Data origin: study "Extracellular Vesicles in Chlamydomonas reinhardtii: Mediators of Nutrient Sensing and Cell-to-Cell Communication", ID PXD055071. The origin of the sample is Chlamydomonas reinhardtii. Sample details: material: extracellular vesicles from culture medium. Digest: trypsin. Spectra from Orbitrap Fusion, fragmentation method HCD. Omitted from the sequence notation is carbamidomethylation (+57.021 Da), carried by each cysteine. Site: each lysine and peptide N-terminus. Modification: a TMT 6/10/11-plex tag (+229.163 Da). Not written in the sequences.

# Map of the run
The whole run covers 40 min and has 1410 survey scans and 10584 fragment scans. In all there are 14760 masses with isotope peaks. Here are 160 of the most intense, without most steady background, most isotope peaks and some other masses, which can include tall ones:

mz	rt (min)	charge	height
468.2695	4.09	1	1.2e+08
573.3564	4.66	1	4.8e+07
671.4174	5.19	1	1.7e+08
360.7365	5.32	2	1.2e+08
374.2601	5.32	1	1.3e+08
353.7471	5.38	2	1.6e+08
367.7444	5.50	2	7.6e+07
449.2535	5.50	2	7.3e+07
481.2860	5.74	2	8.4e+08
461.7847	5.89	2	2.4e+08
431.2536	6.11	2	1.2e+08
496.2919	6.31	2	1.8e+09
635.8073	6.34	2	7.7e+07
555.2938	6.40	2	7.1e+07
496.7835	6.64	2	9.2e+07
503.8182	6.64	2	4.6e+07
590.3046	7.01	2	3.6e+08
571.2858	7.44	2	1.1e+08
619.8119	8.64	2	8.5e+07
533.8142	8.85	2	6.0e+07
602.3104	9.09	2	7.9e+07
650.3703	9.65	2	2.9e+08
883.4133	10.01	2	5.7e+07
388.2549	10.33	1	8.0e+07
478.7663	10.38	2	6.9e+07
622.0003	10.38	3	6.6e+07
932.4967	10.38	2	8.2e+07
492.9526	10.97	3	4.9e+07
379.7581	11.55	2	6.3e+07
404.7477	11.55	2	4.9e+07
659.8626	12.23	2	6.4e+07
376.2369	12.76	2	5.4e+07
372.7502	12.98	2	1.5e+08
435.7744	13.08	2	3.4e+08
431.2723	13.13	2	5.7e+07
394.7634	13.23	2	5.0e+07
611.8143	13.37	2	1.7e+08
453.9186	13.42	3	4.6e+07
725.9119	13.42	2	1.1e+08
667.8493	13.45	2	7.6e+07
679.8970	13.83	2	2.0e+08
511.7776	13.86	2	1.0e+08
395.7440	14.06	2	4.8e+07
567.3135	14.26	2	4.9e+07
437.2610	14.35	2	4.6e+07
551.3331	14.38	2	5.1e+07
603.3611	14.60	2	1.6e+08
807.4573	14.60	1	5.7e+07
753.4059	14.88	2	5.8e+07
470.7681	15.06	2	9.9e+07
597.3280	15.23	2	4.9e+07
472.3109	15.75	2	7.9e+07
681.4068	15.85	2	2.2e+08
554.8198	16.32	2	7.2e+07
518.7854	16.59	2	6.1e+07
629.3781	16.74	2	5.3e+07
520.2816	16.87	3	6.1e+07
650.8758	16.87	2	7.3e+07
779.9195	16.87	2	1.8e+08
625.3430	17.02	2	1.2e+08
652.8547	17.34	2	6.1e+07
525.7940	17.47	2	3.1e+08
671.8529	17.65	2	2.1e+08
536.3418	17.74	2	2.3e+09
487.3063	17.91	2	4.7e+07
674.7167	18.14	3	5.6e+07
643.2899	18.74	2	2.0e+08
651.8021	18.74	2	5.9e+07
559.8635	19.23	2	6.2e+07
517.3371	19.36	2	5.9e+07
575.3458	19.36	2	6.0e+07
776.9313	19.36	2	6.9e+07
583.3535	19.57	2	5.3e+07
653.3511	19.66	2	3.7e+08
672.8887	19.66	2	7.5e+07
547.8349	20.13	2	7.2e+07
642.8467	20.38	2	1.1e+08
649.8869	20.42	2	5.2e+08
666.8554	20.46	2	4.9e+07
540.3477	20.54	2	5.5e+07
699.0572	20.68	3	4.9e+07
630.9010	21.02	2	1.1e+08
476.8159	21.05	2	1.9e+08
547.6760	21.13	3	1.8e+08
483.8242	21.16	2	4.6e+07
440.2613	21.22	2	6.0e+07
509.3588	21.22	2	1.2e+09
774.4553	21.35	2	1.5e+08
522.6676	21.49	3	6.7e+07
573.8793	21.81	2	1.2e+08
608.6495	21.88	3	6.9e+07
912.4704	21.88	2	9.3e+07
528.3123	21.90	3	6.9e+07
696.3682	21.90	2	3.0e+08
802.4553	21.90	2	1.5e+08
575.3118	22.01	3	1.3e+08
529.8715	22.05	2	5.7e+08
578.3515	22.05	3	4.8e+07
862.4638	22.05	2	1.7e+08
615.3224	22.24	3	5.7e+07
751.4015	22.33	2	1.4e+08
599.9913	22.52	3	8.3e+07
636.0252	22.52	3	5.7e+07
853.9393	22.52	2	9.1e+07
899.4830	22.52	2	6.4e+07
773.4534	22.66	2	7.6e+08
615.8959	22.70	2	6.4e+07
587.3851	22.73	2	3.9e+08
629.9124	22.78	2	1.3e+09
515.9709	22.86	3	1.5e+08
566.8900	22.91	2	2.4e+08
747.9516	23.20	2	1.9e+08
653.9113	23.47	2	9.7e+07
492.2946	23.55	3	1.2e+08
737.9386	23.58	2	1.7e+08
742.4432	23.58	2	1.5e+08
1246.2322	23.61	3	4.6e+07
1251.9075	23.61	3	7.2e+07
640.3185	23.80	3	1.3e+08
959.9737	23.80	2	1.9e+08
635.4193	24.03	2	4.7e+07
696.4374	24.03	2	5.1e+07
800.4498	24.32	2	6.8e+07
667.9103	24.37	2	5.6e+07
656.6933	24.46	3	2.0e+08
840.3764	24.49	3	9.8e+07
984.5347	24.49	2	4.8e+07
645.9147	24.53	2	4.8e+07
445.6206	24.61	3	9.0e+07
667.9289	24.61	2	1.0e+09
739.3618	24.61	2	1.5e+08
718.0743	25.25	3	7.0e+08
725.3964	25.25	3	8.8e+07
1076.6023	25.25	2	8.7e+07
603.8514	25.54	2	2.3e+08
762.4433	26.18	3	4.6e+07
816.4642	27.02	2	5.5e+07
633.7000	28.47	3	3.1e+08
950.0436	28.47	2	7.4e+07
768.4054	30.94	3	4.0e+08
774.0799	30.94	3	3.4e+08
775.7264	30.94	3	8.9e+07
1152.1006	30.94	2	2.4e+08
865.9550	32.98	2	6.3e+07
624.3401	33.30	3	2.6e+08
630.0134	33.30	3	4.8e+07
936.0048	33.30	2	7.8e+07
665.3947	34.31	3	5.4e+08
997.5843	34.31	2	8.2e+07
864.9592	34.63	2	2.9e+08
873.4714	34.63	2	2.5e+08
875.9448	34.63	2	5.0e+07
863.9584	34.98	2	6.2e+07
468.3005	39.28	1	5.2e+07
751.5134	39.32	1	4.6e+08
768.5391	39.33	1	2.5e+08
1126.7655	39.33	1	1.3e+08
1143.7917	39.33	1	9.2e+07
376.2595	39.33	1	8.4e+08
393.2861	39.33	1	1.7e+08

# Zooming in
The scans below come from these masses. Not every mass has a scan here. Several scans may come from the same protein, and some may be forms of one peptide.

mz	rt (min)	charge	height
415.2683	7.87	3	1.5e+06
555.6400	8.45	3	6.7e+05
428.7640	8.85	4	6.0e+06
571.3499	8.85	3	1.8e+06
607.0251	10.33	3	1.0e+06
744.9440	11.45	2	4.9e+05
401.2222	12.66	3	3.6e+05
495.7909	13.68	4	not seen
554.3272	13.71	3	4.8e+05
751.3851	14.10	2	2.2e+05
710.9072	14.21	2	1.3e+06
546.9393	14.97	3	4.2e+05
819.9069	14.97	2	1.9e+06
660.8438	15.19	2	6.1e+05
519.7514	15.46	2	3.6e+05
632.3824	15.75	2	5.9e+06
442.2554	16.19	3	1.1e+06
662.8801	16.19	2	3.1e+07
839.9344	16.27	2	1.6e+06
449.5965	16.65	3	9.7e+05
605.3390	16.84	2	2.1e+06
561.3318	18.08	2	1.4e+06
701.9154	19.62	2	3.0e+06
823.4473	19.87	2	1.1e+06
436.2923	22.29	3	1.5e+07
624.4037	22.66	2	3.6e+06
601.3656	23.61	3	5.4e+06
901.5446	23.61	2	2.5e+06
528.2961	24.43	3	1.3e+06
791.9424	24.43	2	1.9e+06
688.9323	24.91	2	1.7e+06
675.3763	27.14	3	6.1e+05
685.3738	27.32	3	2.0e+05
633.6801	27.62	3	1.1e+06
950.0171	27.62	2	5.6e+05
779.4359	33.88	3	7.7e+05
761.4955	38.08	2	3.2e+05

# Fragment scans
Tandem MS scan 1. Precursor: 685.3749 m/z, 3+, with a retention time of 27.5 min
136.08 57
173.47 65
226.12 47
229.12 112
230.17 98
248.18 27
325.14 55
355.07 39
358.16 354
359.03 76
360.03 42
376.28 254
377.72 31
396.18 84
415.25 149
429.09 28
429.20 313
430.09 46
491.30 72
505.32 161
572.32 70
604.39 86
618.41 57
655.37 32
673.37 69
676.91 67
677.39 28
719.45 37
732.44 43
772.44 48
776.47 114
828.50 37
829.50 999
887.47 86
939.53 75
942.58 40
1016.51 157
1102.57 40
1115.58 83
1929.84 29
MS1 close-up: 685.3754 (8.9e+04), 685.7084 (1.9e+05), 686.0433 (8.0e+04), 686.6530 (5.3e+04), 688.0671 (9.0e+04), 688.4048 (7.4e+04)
Likeliest peptide: DAGVTVDEVYGTIEK (confident, 99%)
Protein: pyruvate, phosphate dikinase (CHLRE_17g734548v5, A0A2K3CR97)
Ions assigned: 376.28: y(1), 505.32: y(2), 1016.51: b(8), 776.47: y(5), 230.17: cleaved tag, 887.47: b(7), 1115.58: b(9), 939.53: y(6), 572.32: b(4), 673.37: b(5), 618.41: y(3), 136.08: immonium Y, 772.44: b(6), 719.45: y(4), 655.37: b(5)-H2O

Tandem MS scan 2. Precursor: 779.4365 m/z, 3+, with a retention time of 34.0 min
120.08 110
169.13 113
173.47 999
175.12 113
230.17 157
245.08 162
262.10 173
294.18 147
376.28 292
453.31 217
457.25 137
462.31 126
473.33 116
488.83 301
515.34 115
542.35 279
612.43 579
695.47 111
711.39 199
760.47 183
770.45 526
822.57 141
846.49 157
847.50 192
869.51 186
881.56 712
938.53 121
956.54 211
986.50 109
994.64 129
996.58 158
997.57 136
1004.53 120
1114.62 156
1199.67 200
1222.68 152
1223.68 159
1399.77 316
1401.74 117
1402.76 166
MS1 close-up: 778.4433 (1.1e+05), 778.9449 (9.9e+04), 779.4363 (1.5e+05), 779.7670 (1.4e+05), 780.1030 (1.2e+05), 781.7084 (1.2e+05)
Likeliest peptide: LQAPMVSTGPEDPVAVVAGLR (fairly confident, 90%)
Protein: BRO1 domain-containing protein (CHLRE_01g004350v5, A0A2K3E4X9)
Ions assigned: 881.56: y(9), 770.45: b(5), 542.35: b(3), 453.31: b(2)-H2O, 956.54: b(7), 869.51: b(6), 1223.68: y(12) 13C, 996.58: y(10), 230.17: cleaved tag, 1114.62: b(9), 1222.68: y(12), 938.53: b(7)-H2O, 515.34: y(5), 175.12: y(1)

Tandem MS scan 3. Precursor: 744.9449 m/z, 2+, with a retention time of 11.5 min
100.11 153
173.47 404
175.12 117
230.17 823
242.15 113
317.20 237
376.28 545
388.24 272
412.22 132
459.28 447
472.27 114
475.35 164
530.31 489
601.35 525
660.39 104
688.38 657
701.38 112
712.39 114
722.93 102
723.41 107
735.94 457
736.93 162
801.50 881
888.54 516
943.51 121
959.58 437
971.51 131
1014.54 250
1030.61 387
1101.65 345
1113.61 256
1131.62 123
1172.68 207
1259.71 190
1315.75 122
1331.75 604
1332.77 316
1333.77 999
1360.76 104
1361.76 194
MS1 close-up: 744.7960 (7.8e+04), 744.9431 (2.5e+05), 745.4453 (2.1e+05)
Likeliest peptide: SAAAAVAEAAAK (fairly confident, 85%)
Protein: Armadillo repeat-containing protein 6 (CHLRE_07g343850v5, A0A2K3DKS4)
Ions assigned: 230.17: cleaved tag, 376.28: y(1), 601.35: b(5), 888.54: y(7), 530.31: b(4), 735.94: parent-H2O²⁺, 459.28: b(3), 1030.61: y(9), 1101.65: y(10), 388.24: b(2), 1113.61: b(11), 317.20: b(1), 1172.68: y(11), 242.15: internal AAV

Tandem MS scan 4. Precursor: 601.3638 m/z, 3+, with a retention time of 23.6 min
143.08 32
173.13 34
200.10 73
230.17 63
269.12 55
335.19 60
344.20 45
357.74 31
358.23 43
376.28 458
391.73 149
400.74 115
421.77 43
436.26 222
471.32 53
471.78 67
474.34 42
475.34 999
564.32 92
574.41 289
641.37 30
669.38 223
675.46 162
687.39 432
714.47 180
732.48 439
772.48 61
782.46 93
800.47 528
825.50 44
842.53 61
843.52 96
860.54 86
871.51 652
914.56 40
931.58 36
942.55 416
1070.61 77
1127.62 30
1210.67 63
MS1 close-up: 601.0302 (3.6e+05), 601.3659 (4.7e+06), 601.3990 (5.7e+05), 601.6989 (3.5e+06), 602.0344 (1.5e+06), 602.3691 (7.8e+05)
Likeliest peptide: QLESLAAQGTVVK (confident, 99%)
Protein: Uncharacterized protein (CHLRE_10g456600v5, A0A2K3DBL0)
Ions assigned: 475.34: y(2), 871.51: b(6), 800.47: b(5), 376.28: y(1), 732.48: y(5), 687.39: b(4), 942.55: b(7), 574.41: y(3), 669.38: b(4)-H2O, 714.47: y(5)-H2O, 675.46: y(4), 843.52: y(6)-NH3, 782.46: b(5)-H2O, 860.54: y(6), 1070.61: b(8), 200.10: internal AQ, 1210.67: b(10)-H2O, 230.17: cleaved tag, 772.48: a(5), 842.53: y(6)-H2O, 471.32: b(2), 358.23: b(1), 421.77: y(6)-H2O²⁺, 914.56: y(7)-NH3, 931.58: y(7), 143.08: internal AA, 357.74: y(5)-H2O²⁺, 1127.62: b(9)

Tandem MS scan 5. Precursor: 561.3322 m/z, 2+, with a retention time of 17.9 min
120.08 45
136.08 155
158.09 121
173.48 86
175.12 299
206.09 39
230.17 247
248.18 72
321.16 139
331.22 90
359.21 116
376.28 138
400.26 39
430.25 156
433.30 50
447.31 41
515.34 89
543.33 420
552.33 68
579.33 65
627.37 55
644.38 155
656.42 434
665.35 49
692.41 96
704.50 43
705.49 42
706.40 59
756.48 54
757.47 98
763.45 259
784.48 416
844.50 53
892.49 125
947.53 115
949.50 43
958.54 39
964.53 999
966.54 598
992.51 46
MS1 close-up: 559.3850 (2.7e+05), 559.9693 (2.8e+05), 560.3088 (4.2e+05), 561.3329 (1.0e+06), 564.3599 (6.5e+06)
Likeliest peptide: EALLQYR (confident, 99%)
Protein: Eukaryotic translation initiation factor 3 subunit A (CHLRE_13g564250v5, A0A2K3CZ51)
Ions assigned: 656.42: b(4), 543.33: b(3), 784.48: b(5), 175.12: y(1), 763.45: y(6), 230.17: cleaved tag, 430.25: b(2), 136.08: immonium Y, 321.16: y(2)-NH3, 158.09: y(1)-NH3, 359.21: b(1), 692.41: y(5), 331.22: a(1), 515.34: a(3), 552.33: parent-H2O²⁺, 579.33: y(4), 756.48: a(5)

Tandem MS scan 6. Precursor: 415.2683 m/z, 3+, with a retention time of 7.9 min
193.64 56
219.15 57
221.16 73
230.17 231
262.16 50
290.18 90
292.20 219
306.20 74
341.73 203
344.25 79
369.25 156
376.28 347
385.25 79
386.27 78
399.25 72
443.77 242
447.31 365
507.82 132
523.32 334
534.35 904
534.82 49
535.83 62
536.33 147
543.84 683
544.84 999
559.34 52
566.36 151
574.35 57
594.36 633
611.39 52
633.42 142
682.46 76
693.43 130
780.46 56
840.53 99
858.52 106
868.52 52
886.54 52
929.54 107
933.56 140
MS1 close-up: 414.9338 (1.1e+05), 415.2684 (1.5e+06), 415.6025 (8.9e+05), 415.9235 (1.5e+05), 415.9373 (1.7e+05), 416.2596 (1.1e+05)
Likeliest peptide: RPGAVSAK (leaning, 80%)
Ions assigned: 534.35: y(3), 594.36: b(4)-NH3, 447.31: y(2), 376.28: y(1), 523.32: b(3)-NH3, 230.17: cleaved tag, 633.42: y(4), 693.43: b(5)-NH3, 858.52: y(7), 840.53: a(7), 386.27: b(1), 306.20: b(4)²⁺, 399.25: b(6)²⁺, 193.64: b(1)²⁺, 780.46: b(6)-NH3, 868.52: b(7), 611.39: b(4), 262.16: b(3)-NH3²⁺

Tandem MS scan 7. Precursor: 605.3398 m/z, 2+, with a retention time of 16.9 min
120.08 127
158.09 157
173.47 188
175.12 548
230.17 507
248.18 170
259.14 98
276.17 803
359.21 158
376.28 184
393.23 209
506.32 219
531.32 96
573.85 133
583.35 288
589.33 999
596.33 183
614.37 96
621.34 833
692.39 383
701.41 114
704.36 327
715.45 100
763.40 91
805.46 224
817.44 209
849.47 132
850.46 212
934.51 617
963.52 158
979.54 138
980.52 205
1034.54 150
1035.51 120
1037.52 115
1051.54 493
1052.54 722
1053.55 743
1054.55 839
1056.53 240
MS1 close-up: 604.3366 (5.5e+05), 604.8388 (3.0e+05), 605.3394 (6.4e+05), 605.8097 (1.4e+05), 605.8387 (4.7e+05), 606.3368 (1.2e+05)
Likeliest peptide: YLN[+0.9840]AIETR (confident, 99%)
Protein: BRO1 domain-containing protein (CHLRE_01g004350v5, A0A2K3E4X9)
Ions assigned: 589.33: y(5), 621.34: b(3), 276.17: y(2), 934.51: b(6), 175.12: y(1), 230.17: cleaved tag, 692.39: b(4), 704.36: y(6), 805.46: b(5), 506.32: b(2), 393.23: b(1), 817.44: y(7), 596.33: parent-H2O²⁺, 158.09: y(1)-NH3, 259.14: y(2)-NH3

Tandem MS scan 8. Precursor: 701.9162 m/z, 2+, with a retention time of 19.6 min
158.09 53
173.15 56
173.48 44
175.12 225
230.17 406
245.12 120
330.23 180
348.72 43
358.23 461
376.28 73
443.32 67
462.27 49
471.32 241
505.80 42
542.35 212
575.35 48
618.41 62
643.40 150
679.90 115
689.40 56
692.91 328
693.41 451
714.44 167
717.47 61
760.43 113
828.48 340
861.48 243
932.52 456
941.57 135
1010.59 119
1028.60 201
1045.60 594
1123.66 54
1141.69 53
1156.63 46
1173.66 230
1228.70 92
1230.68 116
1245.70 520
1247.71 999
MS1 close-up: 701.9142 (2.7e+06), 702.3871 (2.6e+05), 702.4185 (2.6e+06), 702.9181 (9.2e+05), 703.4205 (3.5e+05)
Likeliest peptide: QLATANLSLSR (confident, 99%)
Protein: Uncharacterized protein (CHLRE_08g362550v5, A8J4D6)
Ions assigned: 1045.60: y(10), 358.23: b(1), 932.52: y(9), 693.41: parent-NH3²⁺, 230.17: cleaved tag, 828.48: b(6), 692.91: parent-H2O²⁺, 861.48: y(8), 471.32: b(2), 175.12: y(1), 542.35: b(3), 1028.60: b(8), 330.23: a(1), 714.44: b(5), 643.40: b(4), 941.57: b(7), 245.12: y(2)-NH3, 1010.59: b(8)-H2O, 760.43: y(7), 443.32: a(2), 689.40: y(6), 1123.66: b(9)-H2O, 158.09: y(1)-NH3, 1141.69: b(9), 462.27: y(4), 575.35: y(5)

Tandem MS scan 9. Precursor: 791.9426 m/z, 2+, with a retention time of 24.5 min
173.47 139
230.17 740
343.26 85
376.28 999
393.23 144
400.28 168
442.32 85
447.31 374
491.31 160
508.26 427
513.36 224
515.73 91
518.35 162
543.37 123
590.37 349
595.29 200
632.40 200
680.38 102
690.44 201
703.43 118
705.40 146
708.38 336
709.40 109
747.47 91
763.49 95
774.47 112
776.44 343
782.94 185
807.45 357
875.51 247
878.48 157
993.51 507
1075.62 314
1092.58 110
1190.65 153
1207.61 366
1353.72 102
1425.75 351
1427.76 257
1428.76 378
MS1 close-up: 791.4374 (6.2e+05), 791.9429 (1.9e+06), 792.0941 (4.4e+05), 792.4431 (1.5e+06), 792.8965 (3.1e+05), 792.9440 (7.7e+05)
Likeliest peptide: YDSLVADVDK (confident, 99%)
Protein: BRO1 domain-containing protein (CHLRE_01g004350v5, A0A2K3E4X9)
Ions assigned: 376.28: y(1), 230.17: cleaved tag, 993.51: b(7), 508.26: b(2), 1207.61: b(9), 807.45: b(5), 590.37: y(3), 776.44: y(5), 708.38: b(4), 1075.62: y(8), 875.51: y(6), 595.29: b(3), 782.94: parent-H2O²⁺, 491.31: y(2), 878.48: b(6), 1190.65: y(9), 705.40: y(4), 393.23: b(1), 1092.58: b(8), 680.38: a(4)

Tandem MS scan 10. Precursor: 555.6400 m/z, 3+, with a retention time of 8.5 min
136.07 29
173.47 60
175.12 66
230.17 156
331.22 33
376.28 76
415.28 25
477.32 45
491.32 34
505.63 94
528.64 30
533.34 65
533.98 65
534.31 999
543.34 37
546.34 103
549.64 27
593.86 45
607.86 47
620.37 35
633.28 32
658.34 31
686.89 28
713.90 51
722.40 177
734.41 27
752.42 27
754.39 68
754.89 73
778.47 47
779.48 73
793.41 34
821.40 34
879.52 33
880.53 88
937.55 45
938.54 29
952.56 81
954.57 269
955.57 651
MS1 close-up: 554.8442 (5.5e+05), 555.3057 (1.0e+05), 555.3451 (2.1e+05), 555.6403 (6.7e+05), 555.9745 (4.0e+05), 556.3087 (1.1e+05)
Likeliest peptide: IKEQQEM[+15.9949]ER (fairly confident, 90%)
Protein: Eukaryotic translation initiation factor 3 subunit A (CHLRE_13g564250v5, A0A2K3CZ51)
Ions assigned: 534.31: parent-CH4SO³⁺, 230.17: cleaved tag, 175.12: y(1), 607.86: b(6)²⁺, 543.34: b(5)²⁺, 549.64: parent-H2O³⁺, 415.28: b(3)²⁺

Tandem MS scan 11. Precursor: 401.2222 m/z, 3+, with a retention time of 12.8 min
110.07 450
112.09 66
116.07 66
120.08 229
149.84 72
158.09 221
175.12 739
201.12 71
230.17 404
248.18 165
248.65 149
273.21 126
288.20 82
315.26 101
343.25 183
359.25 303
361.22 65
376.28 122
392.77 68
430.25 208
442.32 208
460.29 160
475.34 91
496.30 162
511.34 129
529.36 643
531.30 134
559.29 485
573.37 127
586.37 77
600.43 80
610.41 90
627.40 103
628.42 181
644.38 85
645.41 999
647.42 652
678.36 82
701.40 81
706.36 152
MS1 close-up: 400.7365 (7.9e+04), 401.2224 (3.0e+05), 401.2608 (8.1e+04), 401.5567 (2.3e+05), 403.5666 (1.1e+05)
Likeliest peptide: EAEFHALR (confident, 99%)
Protein: Eukaryotic translation initiation factor 3 subunit A (CHLRE_13g564250v5, A0A2K3CZ51)
Ions assigned: 175.12: y(1), 559.29: b(3), 110.07: immonium H, 230.17: cleaved tag, 120.08: immonium F, 158.09: y(1)-NH3, 430.25: b(2), 496.30: y(4), 706.36: b(4), 248.65: y(4)²⁺, 531.30: a(3), 288.20: y(2), 112.09: immonium R-NH3

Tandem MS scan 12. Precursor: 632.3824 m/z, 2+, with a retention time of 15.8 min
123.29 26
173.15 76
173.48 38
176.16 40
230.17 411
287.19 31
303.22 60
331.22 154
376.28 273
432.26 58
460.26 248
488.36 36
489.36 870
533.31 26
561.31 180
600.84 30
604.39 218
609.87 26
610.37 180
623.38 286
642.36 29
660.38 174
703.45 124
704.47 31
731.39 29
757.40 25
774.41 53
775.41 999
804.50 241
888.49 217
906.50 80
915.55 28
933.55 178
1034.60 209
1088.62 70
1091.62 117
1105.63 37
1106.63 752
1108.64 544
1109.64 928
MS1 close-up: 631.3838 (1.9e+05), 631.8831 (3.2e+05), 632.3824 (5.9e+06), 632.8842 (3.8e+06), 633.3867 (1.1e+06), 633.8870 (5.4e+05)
Likeliest peptide: TETVDIK (confident, 99%)
Protein: BRO1 domain-containing protein (CHLRE_01g004350v5, A0A2K3E4X9)
Ions assigned: 775.41: b(5), 489.36: y(2), 230.17: cleaved tag, 623.38: parent-H2O²⁺, 376.28: y(1), 460.26: b(2), 804.50: y(5), 604.39: y(3), 888.49: b(6), 561.31: b(3), 933.55: y(6), 660.38: b(4), 331.22: b(1), 703.45: y(4), 303.22: a(1), 432.26: a(2), 642.36: b(4)-H2O, 533.31: a(3), 757.40: b(5)-H2O

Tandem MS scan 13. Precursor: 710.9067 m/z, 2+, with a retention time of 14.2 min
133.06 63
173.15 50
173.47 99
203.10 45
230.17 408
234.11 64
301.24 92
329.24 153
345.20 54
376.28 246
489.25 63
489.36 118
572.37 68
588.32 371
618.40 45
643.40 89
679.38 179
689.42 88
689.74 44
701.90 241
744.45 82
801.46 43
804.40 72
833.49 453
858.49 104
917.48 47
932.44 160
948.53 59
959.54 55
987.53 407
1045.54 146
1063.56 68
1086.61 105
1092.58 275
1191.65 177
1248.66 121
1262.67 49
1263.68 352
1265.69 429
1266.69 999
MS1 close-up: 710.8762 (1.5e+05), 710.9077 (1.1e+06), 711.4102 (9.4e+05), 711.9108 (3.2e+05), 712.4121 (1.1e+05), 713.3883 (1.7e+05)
Likeliest peptide: VGSDGSAELK (confident, 99%)
Protein: Oxygen-evolving enhancer protein 1, chloroplastic (PSBO, P12853)
Ions assigned: 833.49: y(6), 230.17: cleaved tag, 588.32: b(4), 1092.58: y(9), 376.28: y(1), 701.90: parent-H2O²⁺, 329.24: b(1), 1045.54: b(9), 489.36: y(2), 301.24: a(1), 948.53: y(7), 618.40: y(3)

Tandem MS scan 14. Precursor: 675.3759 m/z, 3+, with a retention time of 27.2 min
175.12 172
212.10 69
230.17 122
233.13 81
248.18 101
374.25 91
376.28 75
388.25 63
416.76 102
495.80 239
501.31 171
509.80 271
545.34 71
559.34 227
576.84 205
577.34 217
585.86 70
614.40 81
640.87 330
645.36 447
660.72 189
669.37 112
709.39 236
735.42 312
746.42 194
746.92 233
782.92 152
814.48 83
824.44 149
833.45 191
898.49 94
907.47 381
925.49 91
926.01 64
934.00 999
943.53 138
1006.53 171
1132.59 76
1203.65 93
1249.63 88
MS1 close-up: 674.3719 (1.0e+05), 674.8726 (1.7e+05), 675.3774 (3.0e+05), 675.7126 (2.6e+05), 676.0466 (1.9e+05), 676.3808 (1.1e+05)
Likeliest peptide: KGMGWVGDQFTIAR (confident, 99%)
Protein: Pherophorin domain-containing protein (CHLRE_11g468800v5, A0A2K3D874)
Ions assigned: 645.36: b(8)²⁺, 907.47: y(8), 735.42: y(6), 509.80: b(5)²⁺, 709.39: b(9)²⁺, 559.34: b(6)²⁺, 833.45: b(11)²⁺, 175.12: y(1), 1006.53: y(9), 782.92: b(10)²⁺, 824.44: b(11)-H2O²⁺, 230.17: cleaved tag, 669.37: parent-H2O³⁺, 416.76: b(4)²⁺, 1249.63: y(11), 388.25: b(3)²⁺

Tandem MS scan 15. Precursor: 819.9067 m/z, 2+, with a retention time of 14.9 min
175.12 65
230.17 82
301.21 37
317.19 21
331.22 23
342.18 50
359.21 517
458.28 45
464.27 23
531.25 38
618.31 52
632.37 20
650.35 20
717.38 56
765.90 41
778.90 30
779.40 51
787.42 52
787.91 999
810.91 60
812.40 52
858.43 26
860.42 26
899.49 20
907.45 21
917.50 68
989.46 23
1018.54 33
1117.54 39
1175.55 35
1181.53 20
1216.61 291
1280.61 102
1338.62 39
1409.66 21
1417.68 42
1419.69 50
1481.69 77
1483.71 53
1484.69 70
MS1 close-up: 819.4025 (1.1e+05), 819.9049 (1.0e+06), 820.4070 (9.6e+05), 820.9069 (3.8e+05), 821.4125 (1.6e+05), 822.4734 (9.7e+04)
Likeliest peptide: AYWEQSQAEAAR (fairly confident, 90%)
Protein: Eukaryotic translation initiation factor 3 subunit A (CHLRE_13g564250v5, A0A2K3CZ51)
Ions assigned: 230.17: cleaved tag, 175.12: y(1), 810.91: parent-H2O²⁺, 779.40: b(4), 1338.62: y(11), 301.21: b(1), 1175.55: y(10), 860.42: y(8), 989.46: y(9), 464.27: b(2), 317.19: y(3), 907.45: b(5), 650.35: b(3)
Probable second peptide in the scan: EVCVTVTM[+15.9949]DPSR (2+, m/z 819.91): 359.21: y(3), 458.28: b(2), 618.31: b(3), 717.38: b(4), 917.50: b(6), 1018.54: b(7), 1181.53: y(10), 1280.61: b(9)

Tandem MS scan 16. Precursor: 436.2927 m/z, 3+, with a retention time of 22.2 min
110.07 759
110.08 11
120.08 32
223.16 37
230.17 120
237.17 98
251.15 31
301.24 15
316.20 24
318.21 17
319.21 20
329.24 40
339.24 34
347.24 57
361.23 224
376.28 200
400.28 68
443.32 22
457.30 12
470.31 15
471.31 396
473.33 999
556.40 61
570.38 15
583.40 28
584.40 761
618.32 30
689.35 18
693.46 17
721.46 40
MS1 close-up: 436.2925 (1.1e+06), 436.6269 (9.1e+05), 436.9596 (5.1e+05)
Likeliest peptide: VAALHLPK (confident, 99%)
Protein: Adenosylhomocysteinase (CHLRE_03g204250v5, A8IXE0)
Ions assigned: 473.33: y(2), 584.40: b(4), 110.07: immonium H, 471.31: b(3), 361.23: b(5)²⁺, 376.28: y(1), 230.17: cleaved tag, 237.17: y(2)²⁺, 400.28: b(2), 556.40: a(4), 721.46: b(5), 329.24: b(1), 223.16: internal LH-CO, 251.15: internal LH, 443.32: a(3), 693.46: a(5), 301.24: a(1), 457.30: b(7)-H2O²⁺

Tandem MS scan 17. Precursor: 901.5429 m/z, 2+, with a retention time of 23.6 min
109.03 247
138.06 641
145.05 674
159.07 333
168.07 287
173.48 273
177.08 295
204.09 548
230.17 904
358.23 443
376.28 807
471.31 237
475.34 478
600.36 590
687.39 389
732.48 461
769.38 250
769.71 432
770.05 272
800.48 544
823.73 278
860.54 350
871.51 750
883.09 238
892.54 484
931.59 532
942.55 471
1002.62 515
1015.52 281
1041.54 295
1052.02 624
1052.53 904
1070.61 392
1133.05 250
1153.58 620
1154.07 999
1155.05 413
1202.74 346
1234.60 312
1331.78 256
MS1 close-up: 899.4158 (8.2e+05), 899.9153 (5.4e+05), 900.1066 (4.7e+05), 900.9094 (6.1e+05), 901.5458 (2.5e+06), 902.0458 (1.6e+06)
Same neutral mass as scan 4, at another charge and at about the same time. Recurring here: scan 4's b(6), b(7), b(8), y(1), y(2), y(5), y(6) and y(7).
Likeliest peptide: QLESLAAQGTVVK (confident, 99%)
Protein: Uncharacterized protein (CHLRE_10g456600v5, A0A2K3DBL0)
Ions assigned: 230.17: cleaved tag, 376.28: y(1), 871.51: b(6), 600.36: b(3), 800.48: b(5), 931.59: y(7), 1002.62: y(8), 892.54: parent-H2O²⁺, 475.34: y(2), 942.55: b(7), 732.48: y(5), 358.23: b(1), 1070.61: b(8), 687.39: b(4), 860.54: y(6), 1202.74: y(10), 1331.78: y(11), 471.31: b(2)

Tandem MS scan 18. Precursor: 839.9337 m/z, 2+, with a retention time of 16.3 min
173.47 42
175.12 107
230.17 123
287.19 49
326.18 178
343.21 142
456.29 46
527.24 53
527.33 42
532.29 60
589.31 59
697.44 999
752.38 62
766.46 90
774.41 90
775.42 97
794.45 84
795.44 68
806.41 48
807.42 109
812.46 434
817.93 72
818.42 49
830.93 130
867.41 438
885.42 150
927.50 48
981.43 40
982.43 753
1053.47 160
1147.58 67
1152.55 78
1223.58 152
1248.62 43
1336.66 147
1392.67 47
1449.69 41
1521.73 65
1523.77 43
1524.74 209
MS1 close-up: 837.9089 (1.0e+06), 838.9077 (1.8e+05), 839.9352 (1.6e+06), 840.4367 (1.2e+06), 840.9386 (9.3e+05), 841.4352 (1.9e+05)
Likeliest peptide: GGSTGYDN[+0.9840]AVALPAR (confident, 99%)
Protein: Oxygen-evolving enhancer protein 1, chloroplastic (PSBO, P12853)
Ions assigned: 697.44: y(7), 982.43: b(8), 867.41: b(7), 812.46: y(8), 326.18: y(3)-NH3, 1053.47: b(9), 1223.58: b(11), 1336.66: b(12), 343.21: y(3), 830.93: parent-H2O²⁺, 230.17: cleaved tag, 175.12: y(1), 1152.55: b(10), 795.44: y(8)-NH3, 1147.58: y(11), 752.38: b(6), 532.29: b(4), 589.31: b(5), 287.19: b(1), 1392.67: y(14), 456.29: y(4), 1248.62: y(12), 527.33: y(5)

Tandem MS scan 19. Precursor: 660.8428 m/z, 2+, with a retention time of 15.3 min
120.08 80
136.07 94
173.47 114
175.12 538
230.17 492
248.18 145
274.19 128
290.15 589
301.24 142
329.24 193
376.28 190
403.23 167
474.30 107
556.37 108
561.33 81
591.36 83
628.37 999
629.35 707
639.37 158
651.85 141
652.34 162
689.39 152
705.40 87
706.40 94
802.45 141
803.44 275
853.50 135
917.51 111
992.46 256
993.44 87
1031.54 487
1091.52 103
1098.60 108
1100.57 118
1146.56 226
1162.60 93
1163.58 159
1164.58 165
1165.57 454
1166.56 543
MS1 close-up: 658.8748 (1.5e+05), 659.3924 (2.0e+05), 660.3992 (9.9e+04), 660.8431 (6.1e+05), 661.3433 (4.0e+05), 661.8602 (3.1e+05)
Likeliest peptide: VTMQNLN[+0.9840]DR (confident, 99%)
Protein: Keratin, type I cytoskeletal 10 (KRT10, P13645, Homo sapiens) (or a close relative), a common contaminant
Ions assigned: 290.15: y(2), 175.12: y(1), 230.17: cleaved tag, 1031.54: b(7), 803.44: b(5), 992.46: y(8), 1146.56: b(8), 329.24: b(1), 652.34: parent-H2O²⁺ 13C, 689.39: b(4), 301.24: a(1), 651.85: parent-H2O²⁺, 561.33: b(3)

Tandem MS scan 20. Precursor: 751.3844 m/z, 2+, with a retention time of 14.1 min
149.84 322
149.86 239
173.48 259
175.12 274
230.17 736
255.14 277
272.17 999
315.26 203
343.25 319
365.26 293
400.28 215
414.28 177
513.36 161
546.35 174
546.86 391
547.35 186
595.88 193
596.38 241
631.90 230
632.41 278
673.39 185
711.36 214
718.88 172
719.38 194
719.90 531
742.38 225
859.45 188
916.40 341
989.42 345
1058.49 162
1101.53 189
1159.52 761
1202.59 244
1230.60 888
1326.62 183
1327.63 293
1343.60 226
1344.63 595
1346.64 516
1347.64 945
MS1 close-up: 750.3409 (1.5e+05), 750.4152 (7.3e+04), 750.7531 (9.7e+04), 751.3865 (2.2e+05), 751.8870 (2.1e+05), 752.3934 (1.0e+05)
Likeliest peptide: IGICGEQGGEPR (confident, 99%)
Protein: pyruvate, phosphate dikinase (CHLRE_17g734548v5, A0A2K3CR97)
Ions assigned: 272.17: y(2), 1230.60: b(10), 1159.52: y(11), 230.17: cleaved tag, 989.42: y(9), 343.25: b(1), 1327.63: b(11), 255.14: y(2)-NH3, 175.12: y(1), 742.38: parent-H2O²⁺, 400.28: b(2), 315.26: a(1), 1101.53: b(9), 859.45: b(6), 673.39: b(4), 513.36: b(3)

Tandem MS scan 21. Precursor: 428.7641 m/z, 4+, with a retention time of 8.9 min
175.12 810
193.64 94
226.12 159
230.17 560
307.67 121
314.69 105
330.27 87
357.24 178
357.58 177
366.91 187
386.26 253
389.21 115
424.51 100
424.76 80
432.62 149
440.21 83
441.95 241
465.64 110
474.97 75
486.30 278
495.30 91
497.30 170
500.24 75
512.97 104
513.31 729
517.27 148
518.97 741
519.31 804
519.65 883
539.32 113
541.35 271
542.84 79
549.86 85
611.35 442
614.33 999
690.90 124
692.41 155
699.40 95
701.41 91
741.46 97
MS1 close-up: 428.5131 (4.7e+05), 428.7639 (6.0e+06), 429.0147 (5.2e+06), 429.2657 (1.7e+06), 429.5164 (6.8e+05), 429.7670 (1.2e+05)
Likeliest peptide: RQNIKPQVDR (confident, 99%)
Protein: Adenosylhomocysteinase (CHLRE_03g204250v5, A8IXE0)
Ions assigned: 614.33: y(5), 175.12: y(1), 513.31: b(9)³⁺, 230.17: cleaved tag, 611.35: b(3)-NH3, 486.30: y(6)²⁺, 541.35: b(5)-NH3²⁺, 441.95: b(7)³⁺, 366.91: b(5)³⁺, 497.30: b(2)-NH3, 226.12: internal PQ, 517.27: y(4), 307.67: y(5)²⁺, 389.21: y(3), 314.69: b(3)²⁺, 424.51: parent-NH3⁴⁺, 741.46: b(4), 193.64: b(1)²⁺, 549.86: b(5)²⁺, 440.21: internal PQVD, 424.76: parent-NH3⁴⁺ 13C, 542.84: y(7)²⁺, 474.97: b(8)³⁺, 500.24: y(4)-NH3

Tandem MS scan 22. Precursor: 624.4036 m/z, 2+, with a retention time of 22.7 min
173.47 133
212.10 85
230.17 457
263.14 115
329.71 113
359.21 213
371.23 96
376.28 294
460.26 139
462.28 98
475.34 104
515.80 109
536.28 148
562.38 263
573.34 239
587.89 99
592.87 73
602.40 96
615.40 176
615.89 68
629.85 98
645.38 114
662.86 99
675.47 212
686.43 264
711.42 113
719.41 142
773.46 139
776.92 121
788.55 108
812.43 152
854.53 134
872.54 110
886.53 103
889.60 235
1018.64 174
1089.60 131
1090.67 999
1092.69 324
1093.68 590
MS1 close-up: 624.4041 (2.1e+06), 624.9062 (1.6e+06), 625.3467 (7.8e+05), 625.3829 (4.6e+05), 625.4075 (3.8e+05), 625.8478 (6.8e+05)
Likeliest peptide: ETLLSVK (confident, 99%)
Protein: Uncharacterized protein (CHLRE_05g243550v5, A8I594)
Ions assigned: 230.17: cleaved tag, 376.28: y(1), 686.43: b(4), 562.38: y(3), 573.34: b(3), 889.60: y(6), 359.21: b(1), 675.47: y(4), 615.40: parent-H2O²⁺, 460.26: b(2), 773.46: b(5), 854.53: b(6)-H2O, 872.54: b(6), 788.55: y(5), 475.34: y(2), 615.89: parent-NH3²⁺

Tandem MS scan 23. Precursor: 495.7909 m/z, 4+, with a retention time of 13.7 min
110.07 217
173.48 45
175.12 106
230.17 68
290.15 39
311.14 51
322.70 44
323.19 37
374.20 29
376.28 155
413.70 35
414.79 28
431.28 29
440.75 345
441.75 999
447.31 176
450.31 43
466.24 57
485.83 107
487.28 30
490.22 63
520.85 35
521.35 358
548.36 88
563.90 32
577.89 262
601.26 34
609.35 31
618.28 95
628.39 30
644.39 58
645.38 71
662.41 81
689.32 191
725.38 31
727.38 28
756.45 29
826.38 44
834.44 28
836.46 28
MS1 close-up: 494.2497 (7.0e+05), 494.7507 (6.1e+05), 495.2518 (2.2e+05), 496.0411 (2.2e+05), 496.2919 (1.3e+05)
Likeliest peptide: KLQAAALHAQAEDR (confident, 99%)
Protein: Eukaryotic translation initiation factor 3 subunit A (CHLRE_13g564250v5, A0A2K3CZ51)
Ions assigned: 521.35: b(6)²⁺, 577.89: b(7)²⁺, 110.07: immonium H, 689.32: y(6), 485.83: b(5)²⁺, 175.12: y(1), 618.28: y(5), 230.17: cleaved tag, 490.22: y(4), 826.38: y(7), 450.31: b(4)²⁺, 290.15: y(2), 413.70: y(7)²⁺, 601.26: y(5)-NH3, 431.28: b(8)³⁺, 414.79: b(3)²⁺

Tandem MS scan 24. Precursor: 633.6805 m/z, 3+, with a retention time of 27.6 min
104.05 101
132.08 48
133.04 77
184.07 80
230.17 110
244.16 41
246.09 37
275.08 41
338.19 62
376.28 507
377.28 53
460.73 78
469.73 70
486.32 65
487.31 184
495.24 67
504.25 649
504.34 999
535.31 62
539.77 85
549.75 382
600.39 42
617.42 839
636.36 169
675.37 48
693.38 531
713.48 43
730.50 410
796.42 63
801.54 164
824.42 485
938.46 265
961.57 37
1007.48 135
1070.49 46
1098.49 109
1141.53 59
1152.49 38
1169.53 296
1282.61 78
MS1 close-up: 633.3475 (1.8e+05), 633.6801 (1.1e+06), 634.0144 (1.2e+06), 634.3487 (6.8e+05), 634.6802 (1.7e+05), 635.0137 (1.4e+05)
Likeliest peptide: FTGTGMNCALLQK (confident, 99%)
Protein: Pherophorin domain-containing protein (CHLRE_11g468800v5, A0A2K3D874)
Ions assigned: 504.34: y(2), 617.42: y(3), 693.38: b(5), 376.28: y(1), 824.42: b(6), 730.50: y(4), 1169.53: b(9), 938.46: b(7), 487.31: y(2)-NH3, 636.36: b(4), 801.54: y(5), 230.17: cleaved tag, 1098.49: b(8), 104.05: immonium M, 1282.61: b(10), 133.04: immonium C(cam), 486.32: y(2)-H2O, 796.42: a(6), 535.31: b(3), 1141.53: a(9), 675.37: b(5)-H2O, 1070.49: a(8), 713.48: y(4)-NH3, 600.39: y(3)-NH3, 244.16: y(2)-NH3²⁺, 275.08: internal NC, 961.57: y(6), 246.09: internal MN

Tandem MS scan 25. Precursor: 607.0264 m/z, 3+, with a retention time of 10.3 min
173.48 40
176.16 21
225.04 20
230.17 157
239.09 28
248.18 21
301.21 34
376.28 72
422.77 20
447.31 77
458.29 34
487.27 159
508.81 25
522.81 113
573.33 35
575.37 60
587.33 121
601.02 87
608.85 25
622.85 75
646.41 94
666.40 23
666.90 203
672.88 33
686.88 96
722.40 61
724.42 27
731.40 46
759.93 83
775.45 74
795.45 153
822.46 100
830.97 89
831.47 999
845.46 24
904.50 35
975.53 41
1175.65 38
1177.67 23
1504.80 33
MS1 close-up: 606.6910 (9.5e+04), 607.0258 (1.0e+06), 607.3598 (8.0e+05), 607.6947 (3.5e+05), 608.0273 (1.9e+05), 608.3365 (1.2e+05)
Likeliest peptide: AADKAEEAQAK (confident, 99%)
Protein: Eukaryotic translation initiation factor 3 subunit A (CHLRE_13g564250v5, A0A2K3CZ51)
Ions assigned: 666.90: y(8)²⁺, 487.27: b(3), 230.17: cleaved tag, 587.33: b(7)²⁺, 522.81: b(6)²⁺, 686.88: b(9)²⁺, 646.41: y(4), 601.02: parent-H2O³⁺, 759.93: y(10)²⁺, 447.31: y(2), 622.85: b(8)²⁺, 775.45: y(5), 376.28: y(1), 722.40: b(10)²⁺, 575.37: y(3), 975.53: y(7), 904.50: y(6), 458.29: b(5)²⁺, 301.21: b(1), 724.42: y(9)²⁺, 422.77: b(4)²⁺

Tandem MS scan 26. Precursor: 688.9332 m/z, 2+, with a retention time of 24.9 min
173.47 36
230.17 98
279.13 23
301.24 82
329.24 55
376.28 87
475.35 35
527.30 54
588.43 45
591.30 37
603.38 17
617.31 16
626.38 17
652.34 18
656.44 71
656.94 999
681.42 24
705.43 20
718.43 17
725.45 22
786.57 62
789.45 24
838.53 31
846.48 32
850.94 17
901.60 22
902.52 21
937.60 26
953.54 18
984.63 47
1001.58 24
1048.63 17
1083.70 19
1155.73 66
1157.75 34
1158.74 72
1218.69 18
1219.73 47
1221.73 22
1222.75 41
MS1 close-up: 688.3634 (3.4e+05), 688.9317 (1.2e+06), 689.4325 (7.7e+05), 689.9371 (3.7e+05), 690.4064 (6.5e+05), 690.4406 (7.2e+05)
Likeliest peptide: VM[+15.9949]DVVLVK (confident, 99%)
Protein: Uncharacterized protein (CHLRE_10g456600v5, A0A2K3DBL0)
Ions assigned: 656.94: parent-CH4SO²⁺, 230.17: cleaved tag, 376.28: y(1), 301.24: a(1), 786.57: y(5), 329.24: b(1), 527.30: b(3)-CH4SO, 984.63: y(7)-CH4SO, 588.43: y(3), 591.30: b(3), 475.35: y(2), 838.53: b(6)-CH4SO, 789.45: b(5), 1001.58: b(7), 901.60: y(6), 725.45: b(5)-CH4SO, 902.52: b(6), 1048.63: y(7), 626.38: b(4)-CH4SO

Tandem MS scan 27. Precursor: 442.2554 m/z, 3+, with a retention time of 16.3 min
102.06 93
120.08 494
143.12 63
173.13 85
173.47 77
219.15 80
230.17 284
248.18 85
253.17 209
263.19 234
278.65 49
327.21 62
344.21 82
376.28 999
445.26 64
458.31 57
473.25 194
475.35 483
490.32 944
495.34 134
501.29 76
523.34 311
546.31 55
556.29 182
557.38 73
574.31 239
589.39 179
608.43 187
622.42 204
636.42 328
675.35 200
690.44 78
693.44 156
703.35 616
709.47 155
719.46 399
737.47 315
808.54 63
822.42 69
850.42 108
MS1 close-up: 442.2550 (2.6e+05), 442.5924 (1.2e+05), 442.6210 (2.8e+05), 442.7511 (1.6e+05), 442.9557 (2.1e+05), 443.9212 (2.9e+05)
Likeliest peptide: GGETEFVK (confident, 99%)
Protein: Oxygen-evolving enhancer protein 1, chloroplastic (PSBO, P12853)
Ions assigned: 376.28: y(1), 703.35: b(5), 120.08: immonium F, 475.35: y(2), 230.17: cleaved tag, 574.31: b(4), 622.42: y(3), 675.35: a(5), 556.29: b(4)-H2O, 850.42: b(6), 102.06: immonium E, 344.21: b(2), 822.42: a(6), 445.26: a(3), 546.31: a(4)

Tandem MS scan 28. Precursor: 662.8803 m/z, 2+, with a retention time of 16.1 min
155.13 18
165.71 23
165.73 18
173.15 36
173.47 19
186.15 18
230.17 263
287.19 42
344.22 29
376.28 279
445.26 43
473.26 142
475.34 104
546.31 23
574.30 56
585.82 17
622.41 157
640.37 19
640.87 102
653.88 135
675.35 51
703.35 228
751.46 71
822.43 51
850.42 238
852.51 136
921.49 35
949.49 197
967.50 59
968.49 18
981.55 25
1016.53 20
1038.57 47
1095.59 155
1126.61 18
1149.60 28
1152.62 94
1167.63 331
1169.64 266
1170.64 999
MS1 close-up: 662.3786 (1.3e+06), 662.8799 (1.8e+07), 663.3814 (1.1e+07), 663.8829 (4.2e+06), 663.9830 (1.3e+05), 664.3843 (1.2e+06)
The same neutral mass as scan 27, at another charge and at about the same time. Recurring here: scan 27's b(2), b(4), b(5), b(6), y(1), y(2) and y(3).
Likeliest peptide: GGETEFVK (confident, 99%)
Protein: Oxygen-evolving enhancer protein 1, chloroplastic (PSBO, P12853)
Ions assigned: 376.28: y(1), 230.17: cleaved tag, 850.42: b(6), 703.35: b(5), 949.49: b(7), 622.41: y(3), 473.26: b(3), 852.51: y(5), 653.88: parent-H2O²⁺, 475.34: y(2), 751.46: y(4), 574.30: b(4), 675.35: a(5), 822.43: a(6), 1038.57: y(7), 445.26: a(3), 287.19: b(1), 921.49: a(7), 344.22: b(2), 981.55: y(6)

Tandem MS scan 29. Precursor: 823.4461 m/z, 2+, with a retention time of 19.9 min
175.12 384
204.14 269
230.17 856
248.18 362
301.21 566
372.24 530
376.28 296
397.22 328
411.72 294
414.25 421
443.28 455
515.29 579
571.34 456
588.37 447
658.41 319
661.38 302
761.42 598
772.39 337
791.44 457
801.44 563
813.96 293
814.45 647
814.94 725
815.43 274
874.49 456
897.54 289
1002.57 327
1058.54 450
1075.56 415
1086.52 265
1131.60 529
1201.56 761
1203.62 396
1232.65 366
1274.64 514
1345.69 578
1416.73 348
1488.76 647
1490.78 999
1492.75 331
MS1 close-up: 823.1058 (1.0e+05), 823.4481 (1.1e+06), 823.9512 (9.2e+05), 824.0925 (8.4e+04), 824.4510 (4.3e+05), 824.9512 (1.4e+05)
Likeliest peptide: AAAQW[+3.9949]LQETPAAR (fairly confident, 90%)
Protein: Uncharacterized protein (CHLRE_08g362550v5, A8J4D6)
Ions assigned: 230.17: cleaved tag, 814.94: parent-NH3²⁺, 814.45: parent-H2O²⁺, 761.42: b(5), 515.29: y(5), 1345.69: y(12), 301.21: b(1), 372.24: b(2), 1131.60: b(8), 1274.64: y(11), 571.34: b(4), 874.49: b(6), 443.28: b(3), 414.25: y(4), 1075.56: y(9), 1203.62: y(10), 175.12: y(1), 1232.65: b(9), 772.39: y(7), 397.22: y(4)-NH3, 1002.57: b(7)

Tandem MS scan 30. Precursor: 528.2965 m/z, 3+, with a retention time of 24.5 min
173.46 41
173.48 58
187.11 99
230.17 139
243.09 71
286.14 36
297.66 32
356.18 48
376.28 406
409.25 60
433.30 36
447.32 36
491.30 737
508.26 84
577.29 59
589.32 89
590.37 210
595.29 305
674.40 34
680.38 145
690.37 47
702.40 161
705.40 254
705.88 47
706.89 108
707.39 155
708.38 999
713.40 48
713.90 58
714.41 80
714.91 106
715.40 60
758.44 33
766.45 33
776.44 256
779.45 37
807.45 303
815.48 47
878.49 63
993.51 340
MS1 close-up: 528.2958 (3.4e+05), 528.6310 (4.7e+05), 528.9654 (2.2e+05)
Same neutral mass as scan 9, at another charge and at about the same time. The peaks in common include scan 9's b(4), b(5), b(7), y(1), y(2), y(3), y(4) and y(5).
Likeliest peptide: YDSLVADVDK (confident, 99%)
Protein: BRO1 domain-containing protein (CHLRE_01g004350v5, A0A2K3E4X9)
Ions assigned: 708.38: b(4), 491.30: y(2), 376.28: y(1), 993.51: b(7), 595.29: b(3), 807.45: b(5), 776.44: y(5), 705.40: y(4), 590.37: y(3), 680.38: a(4), 230.17: cleaved tag, 508.26: b(2), 577.29: b(3)-H2O, 690.37: b(4)-H2O, 779.45: a(5), 286.14: internal VAD

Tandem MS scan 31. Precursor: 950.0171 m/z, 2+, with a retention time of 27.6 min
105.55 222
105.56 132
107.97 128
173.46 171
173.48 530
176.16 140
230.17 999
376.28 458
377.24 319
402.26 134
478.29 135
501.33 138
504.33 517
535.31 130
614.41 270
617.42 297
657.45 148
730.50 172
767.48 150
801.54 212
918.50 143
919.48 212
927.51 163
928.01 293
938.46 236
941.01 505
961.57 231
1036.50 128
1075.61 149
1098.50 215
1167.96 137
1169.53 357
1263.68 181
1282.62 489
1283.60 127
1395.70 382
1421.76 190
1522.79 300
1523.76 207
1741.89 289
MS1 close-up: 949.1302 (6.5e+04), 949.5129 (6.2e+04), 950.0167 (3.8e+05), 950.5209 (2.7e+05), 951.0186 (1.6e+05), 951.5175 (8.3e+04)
Same neutral mass as scan 24, in a different charge state and at about the same time. Recurring here: that scan's b(9), b(10), y(1), y(2), y(3), y(4), y(5) and y(6).
Likeliest peptide: FTGTGMNCALLQK (confident, 99%)
Protein: Pherophorin domain-containing protein (CHLRE_11g468800v5, A0A2K3D874)
Ions assigned: 230.17: cleaved tag, 504.33: y(2), 941.01: parent-H2O²⁺, 1282.62: b(10), 376.28: y(1), 1395.70: b(11), 1169.53: b(9), 377.24: b(1), 1522.79: y(12), 617.42: y(3), 938.46: b(7), 961.57: y(6), 1098.50: b(8), 801.54: y(5), 1523.76: b(12), 1421.76: y(11), 1263.68: y(9), 730.50: y(4), 1075.61: y(7), 478.29: b(2), 535.31: b(3)

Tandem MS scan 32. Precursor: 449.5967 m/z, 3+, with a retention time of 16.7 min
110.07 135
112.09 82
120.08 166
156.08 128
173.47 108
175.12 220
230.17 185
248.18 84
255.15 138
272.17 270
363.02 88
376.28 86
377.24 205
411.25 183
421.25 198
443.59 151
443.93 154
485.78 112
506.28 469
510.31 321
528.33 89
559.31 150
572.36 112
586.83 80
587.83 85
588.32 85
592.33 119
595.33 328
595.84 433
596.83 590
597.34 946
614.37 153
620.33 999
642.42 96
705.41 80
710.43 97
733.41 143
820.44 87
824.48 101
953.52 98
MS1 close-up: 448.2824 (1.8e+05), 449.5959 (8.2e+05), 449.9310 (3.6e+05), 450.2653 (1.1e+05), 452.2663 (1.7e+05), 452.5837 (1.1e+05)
Likeliest peptide: FENLSVRPR (confident, 99%)
Protein: Uncharacterized protein (CHLRE_10g456600v5, A0A2K3DBL0)
Ions assigned: 620.33: b(3), 597.34: y(5)-NH3, 506.28: b(2), 510.31: y(4)-NH3, 272.17: y(2), 175.12: y(1), 377.24: b(1), 421.25: y(7)²⁺, 230.17: cleaved tag, 411.25: y(3)-NH3, 120.08: immonium F, 443.93: parent-NH3³⁺, 443.59: parent-H2O³⁺, 733.41: b(4), 255.15: y(2)-NH3, 592.33: a(3), 485.78: y(8)²⁺, 824.48: y(7)-NH3, 953.52: y(8)-NH3, 710.43: y(6)-NH3, 820.44: b(5), 112.09: immonium R-NH3, 705.41: a(4)

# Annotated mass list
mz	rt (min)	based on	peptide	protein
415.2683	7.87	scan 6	RPGAVSAK (uncertain)	-
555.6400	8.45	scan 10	IKEQQEM[+15.9949]ER	Eukaryotic translation initiation factor 3 subunit A (A0A2K3CZ51)
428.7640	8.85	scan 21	RQNIKPQVDR	Adenosylhomocysteinase (A8IXE0)
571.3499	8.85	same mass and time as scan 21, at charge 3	RQNIKPQVDR	Adenosylhomocysteinase (A8IXE0)
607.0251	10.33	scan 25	AADKAEEAQAK	Eukaryotic translation initiation factor 3 subunit A (A0A2K3CZ51)
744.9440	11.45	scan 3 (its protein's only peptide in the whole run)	SAAAAVAEAAAK	Armadillo repeat-containing protein 6 (A0A2K3DKS4) (rests on one peptide)
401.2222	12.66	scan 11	EAEFHALR	Eukaryotic translation initiation factor 3 subunit A (A0A2K3CZ51)
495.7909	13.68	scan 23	KLQAAALHAQAEDR	Eukaryotic translation initiation factor 3 subunit A (A0A2K3CZ51)
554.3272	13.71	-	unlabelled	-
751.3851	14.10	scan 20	IGICGEQGGEPR	pyruvate, phosphate dikinase (A0A2K3CR97)
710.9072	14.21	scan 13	VGSDGSAELK	PSBO
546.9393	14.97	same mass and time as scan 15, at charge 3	AYWEQSQAEAAR	Eukaryotic translation initiation factor 3 subunit A (A0A2K3CZ51)
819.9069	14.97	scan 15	AYWEQSQAEAAR	Eukaryotic translation initiation factor 3 subunit A (A0A2K3CZ51)
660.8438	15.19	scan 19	VTMQNLN[+0.9840]DR	KRT10 of Homo sapiens (or a close relative), a contaminant
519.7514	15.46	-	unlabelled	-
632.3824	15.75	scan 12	TETVDIK	BRO1 domain-containing protein (A0A2K3E4X9)
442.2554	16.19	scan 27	GGETEFVK	PSBO
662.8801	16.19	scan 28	GGETEFVK	PSBO
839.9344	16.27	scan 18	GGSTGYDN[+0.9840]AVALPAR	PSBO
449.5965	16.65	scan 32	FENLSVRPR	Uncharacterized protein (A0A2K3DBL0)
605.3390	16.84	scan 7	YLN[+0.9840]AIETR	BRO1 domain-containing protein (A0A2K3E4X9)
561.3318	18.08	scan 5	EALLQYR	Eukaryotic translation initiation factor 3 subunit A (A0A2K3CZ51)
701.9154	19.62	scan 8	QLATANLSLSR	Uncharacterized protein (A8J4D6)
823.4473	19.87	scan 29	AAAQW[+3.9949]LQETPAAR	Uncharacterized protein (A8J4D6)
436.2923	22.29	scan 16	VAALHLPK	Adenosylhomocysteinase (A8IXE0)
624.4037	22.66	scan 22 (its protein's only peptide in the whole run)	ETLLSVK	Uncharacterized protein (A8I594) (rests on one peptide)
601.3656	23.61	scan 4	QLESLAAQGTVVK	Uncharacterized protein (A0A2K3DBL0)
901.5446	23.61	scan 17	QLESLAAQGTVVK	Uncharacterized protein (A0A2K3DBL0)
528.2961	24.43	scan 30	YDSLVADVDK	BRO1 domain-containing protein (A0A2K3E4X9)
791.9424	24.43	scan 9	YDSLVADVDK	BRO1 domain-containing protein (A0A2K3E4X9)
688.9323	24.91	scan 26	VM[+15.9949]DVVLVK	Uncharacterized protein (A0A2K3DBL0)
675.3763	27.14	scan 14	KGMGWVGDQFTIAR	Pherophorin domain-containing protein (A0A2K3D874)
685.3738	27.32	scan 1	DAGVTVDEVYGTIEK	pyruvate, phosphate dikinase (A0A2K3CR97)
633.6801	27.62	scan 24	FTGTGMNCALLQK	Pherophorin domain-containing protein (A0A2K3D874)
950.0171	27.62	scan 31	FTGTGMNCALLQK	Pherophorin domain-containing protein (A0A2K3D874)
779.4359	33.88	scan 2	LQAPMVSTGPEDPVAVVAGLR	BRO1 domain-containing protein (A0A2K3E4X9)
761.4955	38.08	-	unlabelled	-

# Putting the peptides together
- Scans 1 and 20: 2 peptides of pyruvate, phosphate dikinase (CHLRE_17g734548v5, A0A2K3CR97). These scans cover residues 725-739 and 913-924 of its 967 residues.
- Scans 2, 7, 9, 12 and 30: 4 peptides of BRO1 domain-containing protein (CHLRE_01g004350v5, A0A2K3E4X9). These scans cover residues 16-22, 76-83, 543-563 and 615-624 of its 893 residues.
- Scans 4, 17, 26 and 32: 3 peptides of Uncharacterized protein (CHLRE_10g456600v5, A0A2K3DBL0). These scans cover residues 229-236, 402-410 and 1074-1086 of its 1380 residues.
- Scans 5, 10, 11, 15, 23 and 25: 6 peptides of Eukaryotic translation initiation factor 3 subunit A (CHLRE_13g564250v5, A0A2K3CZ51). These scans cover residues 76-82, 104-114, 609-622, 679-687, 724-735 and 770-777 of its 1033 residues.
- Scans 8 and 29: 2 peptides of Uncharacterized protein (CHLRE_08g362550v5, A8J4D6). These scans cover residues 185-197 and 208-218 of its 342 residues.
- Scans 13, 18, 27 and 28: 3 peptides of Oxygen-evolving enhancer protein 1, chloroplastic (PSBO, P12853). These scans cover residues 114-121, 141-150 and 209-223 of its 291 residues.
- Scans 14, 24 and 31: 2 peptides of Pherophorin domain-containing protein (CHLRE_11g468800v5, A0A2K3D874). These scans cover residues 37-50 and 228-240 of its 469 residues.
- Scans 16 and 21: 2 peptides of Adenosylhomocysteinase (CHLRE_03g204250v5, A8IXE0). These scans cover residues 367-376 and 445-452 of its 483 residues.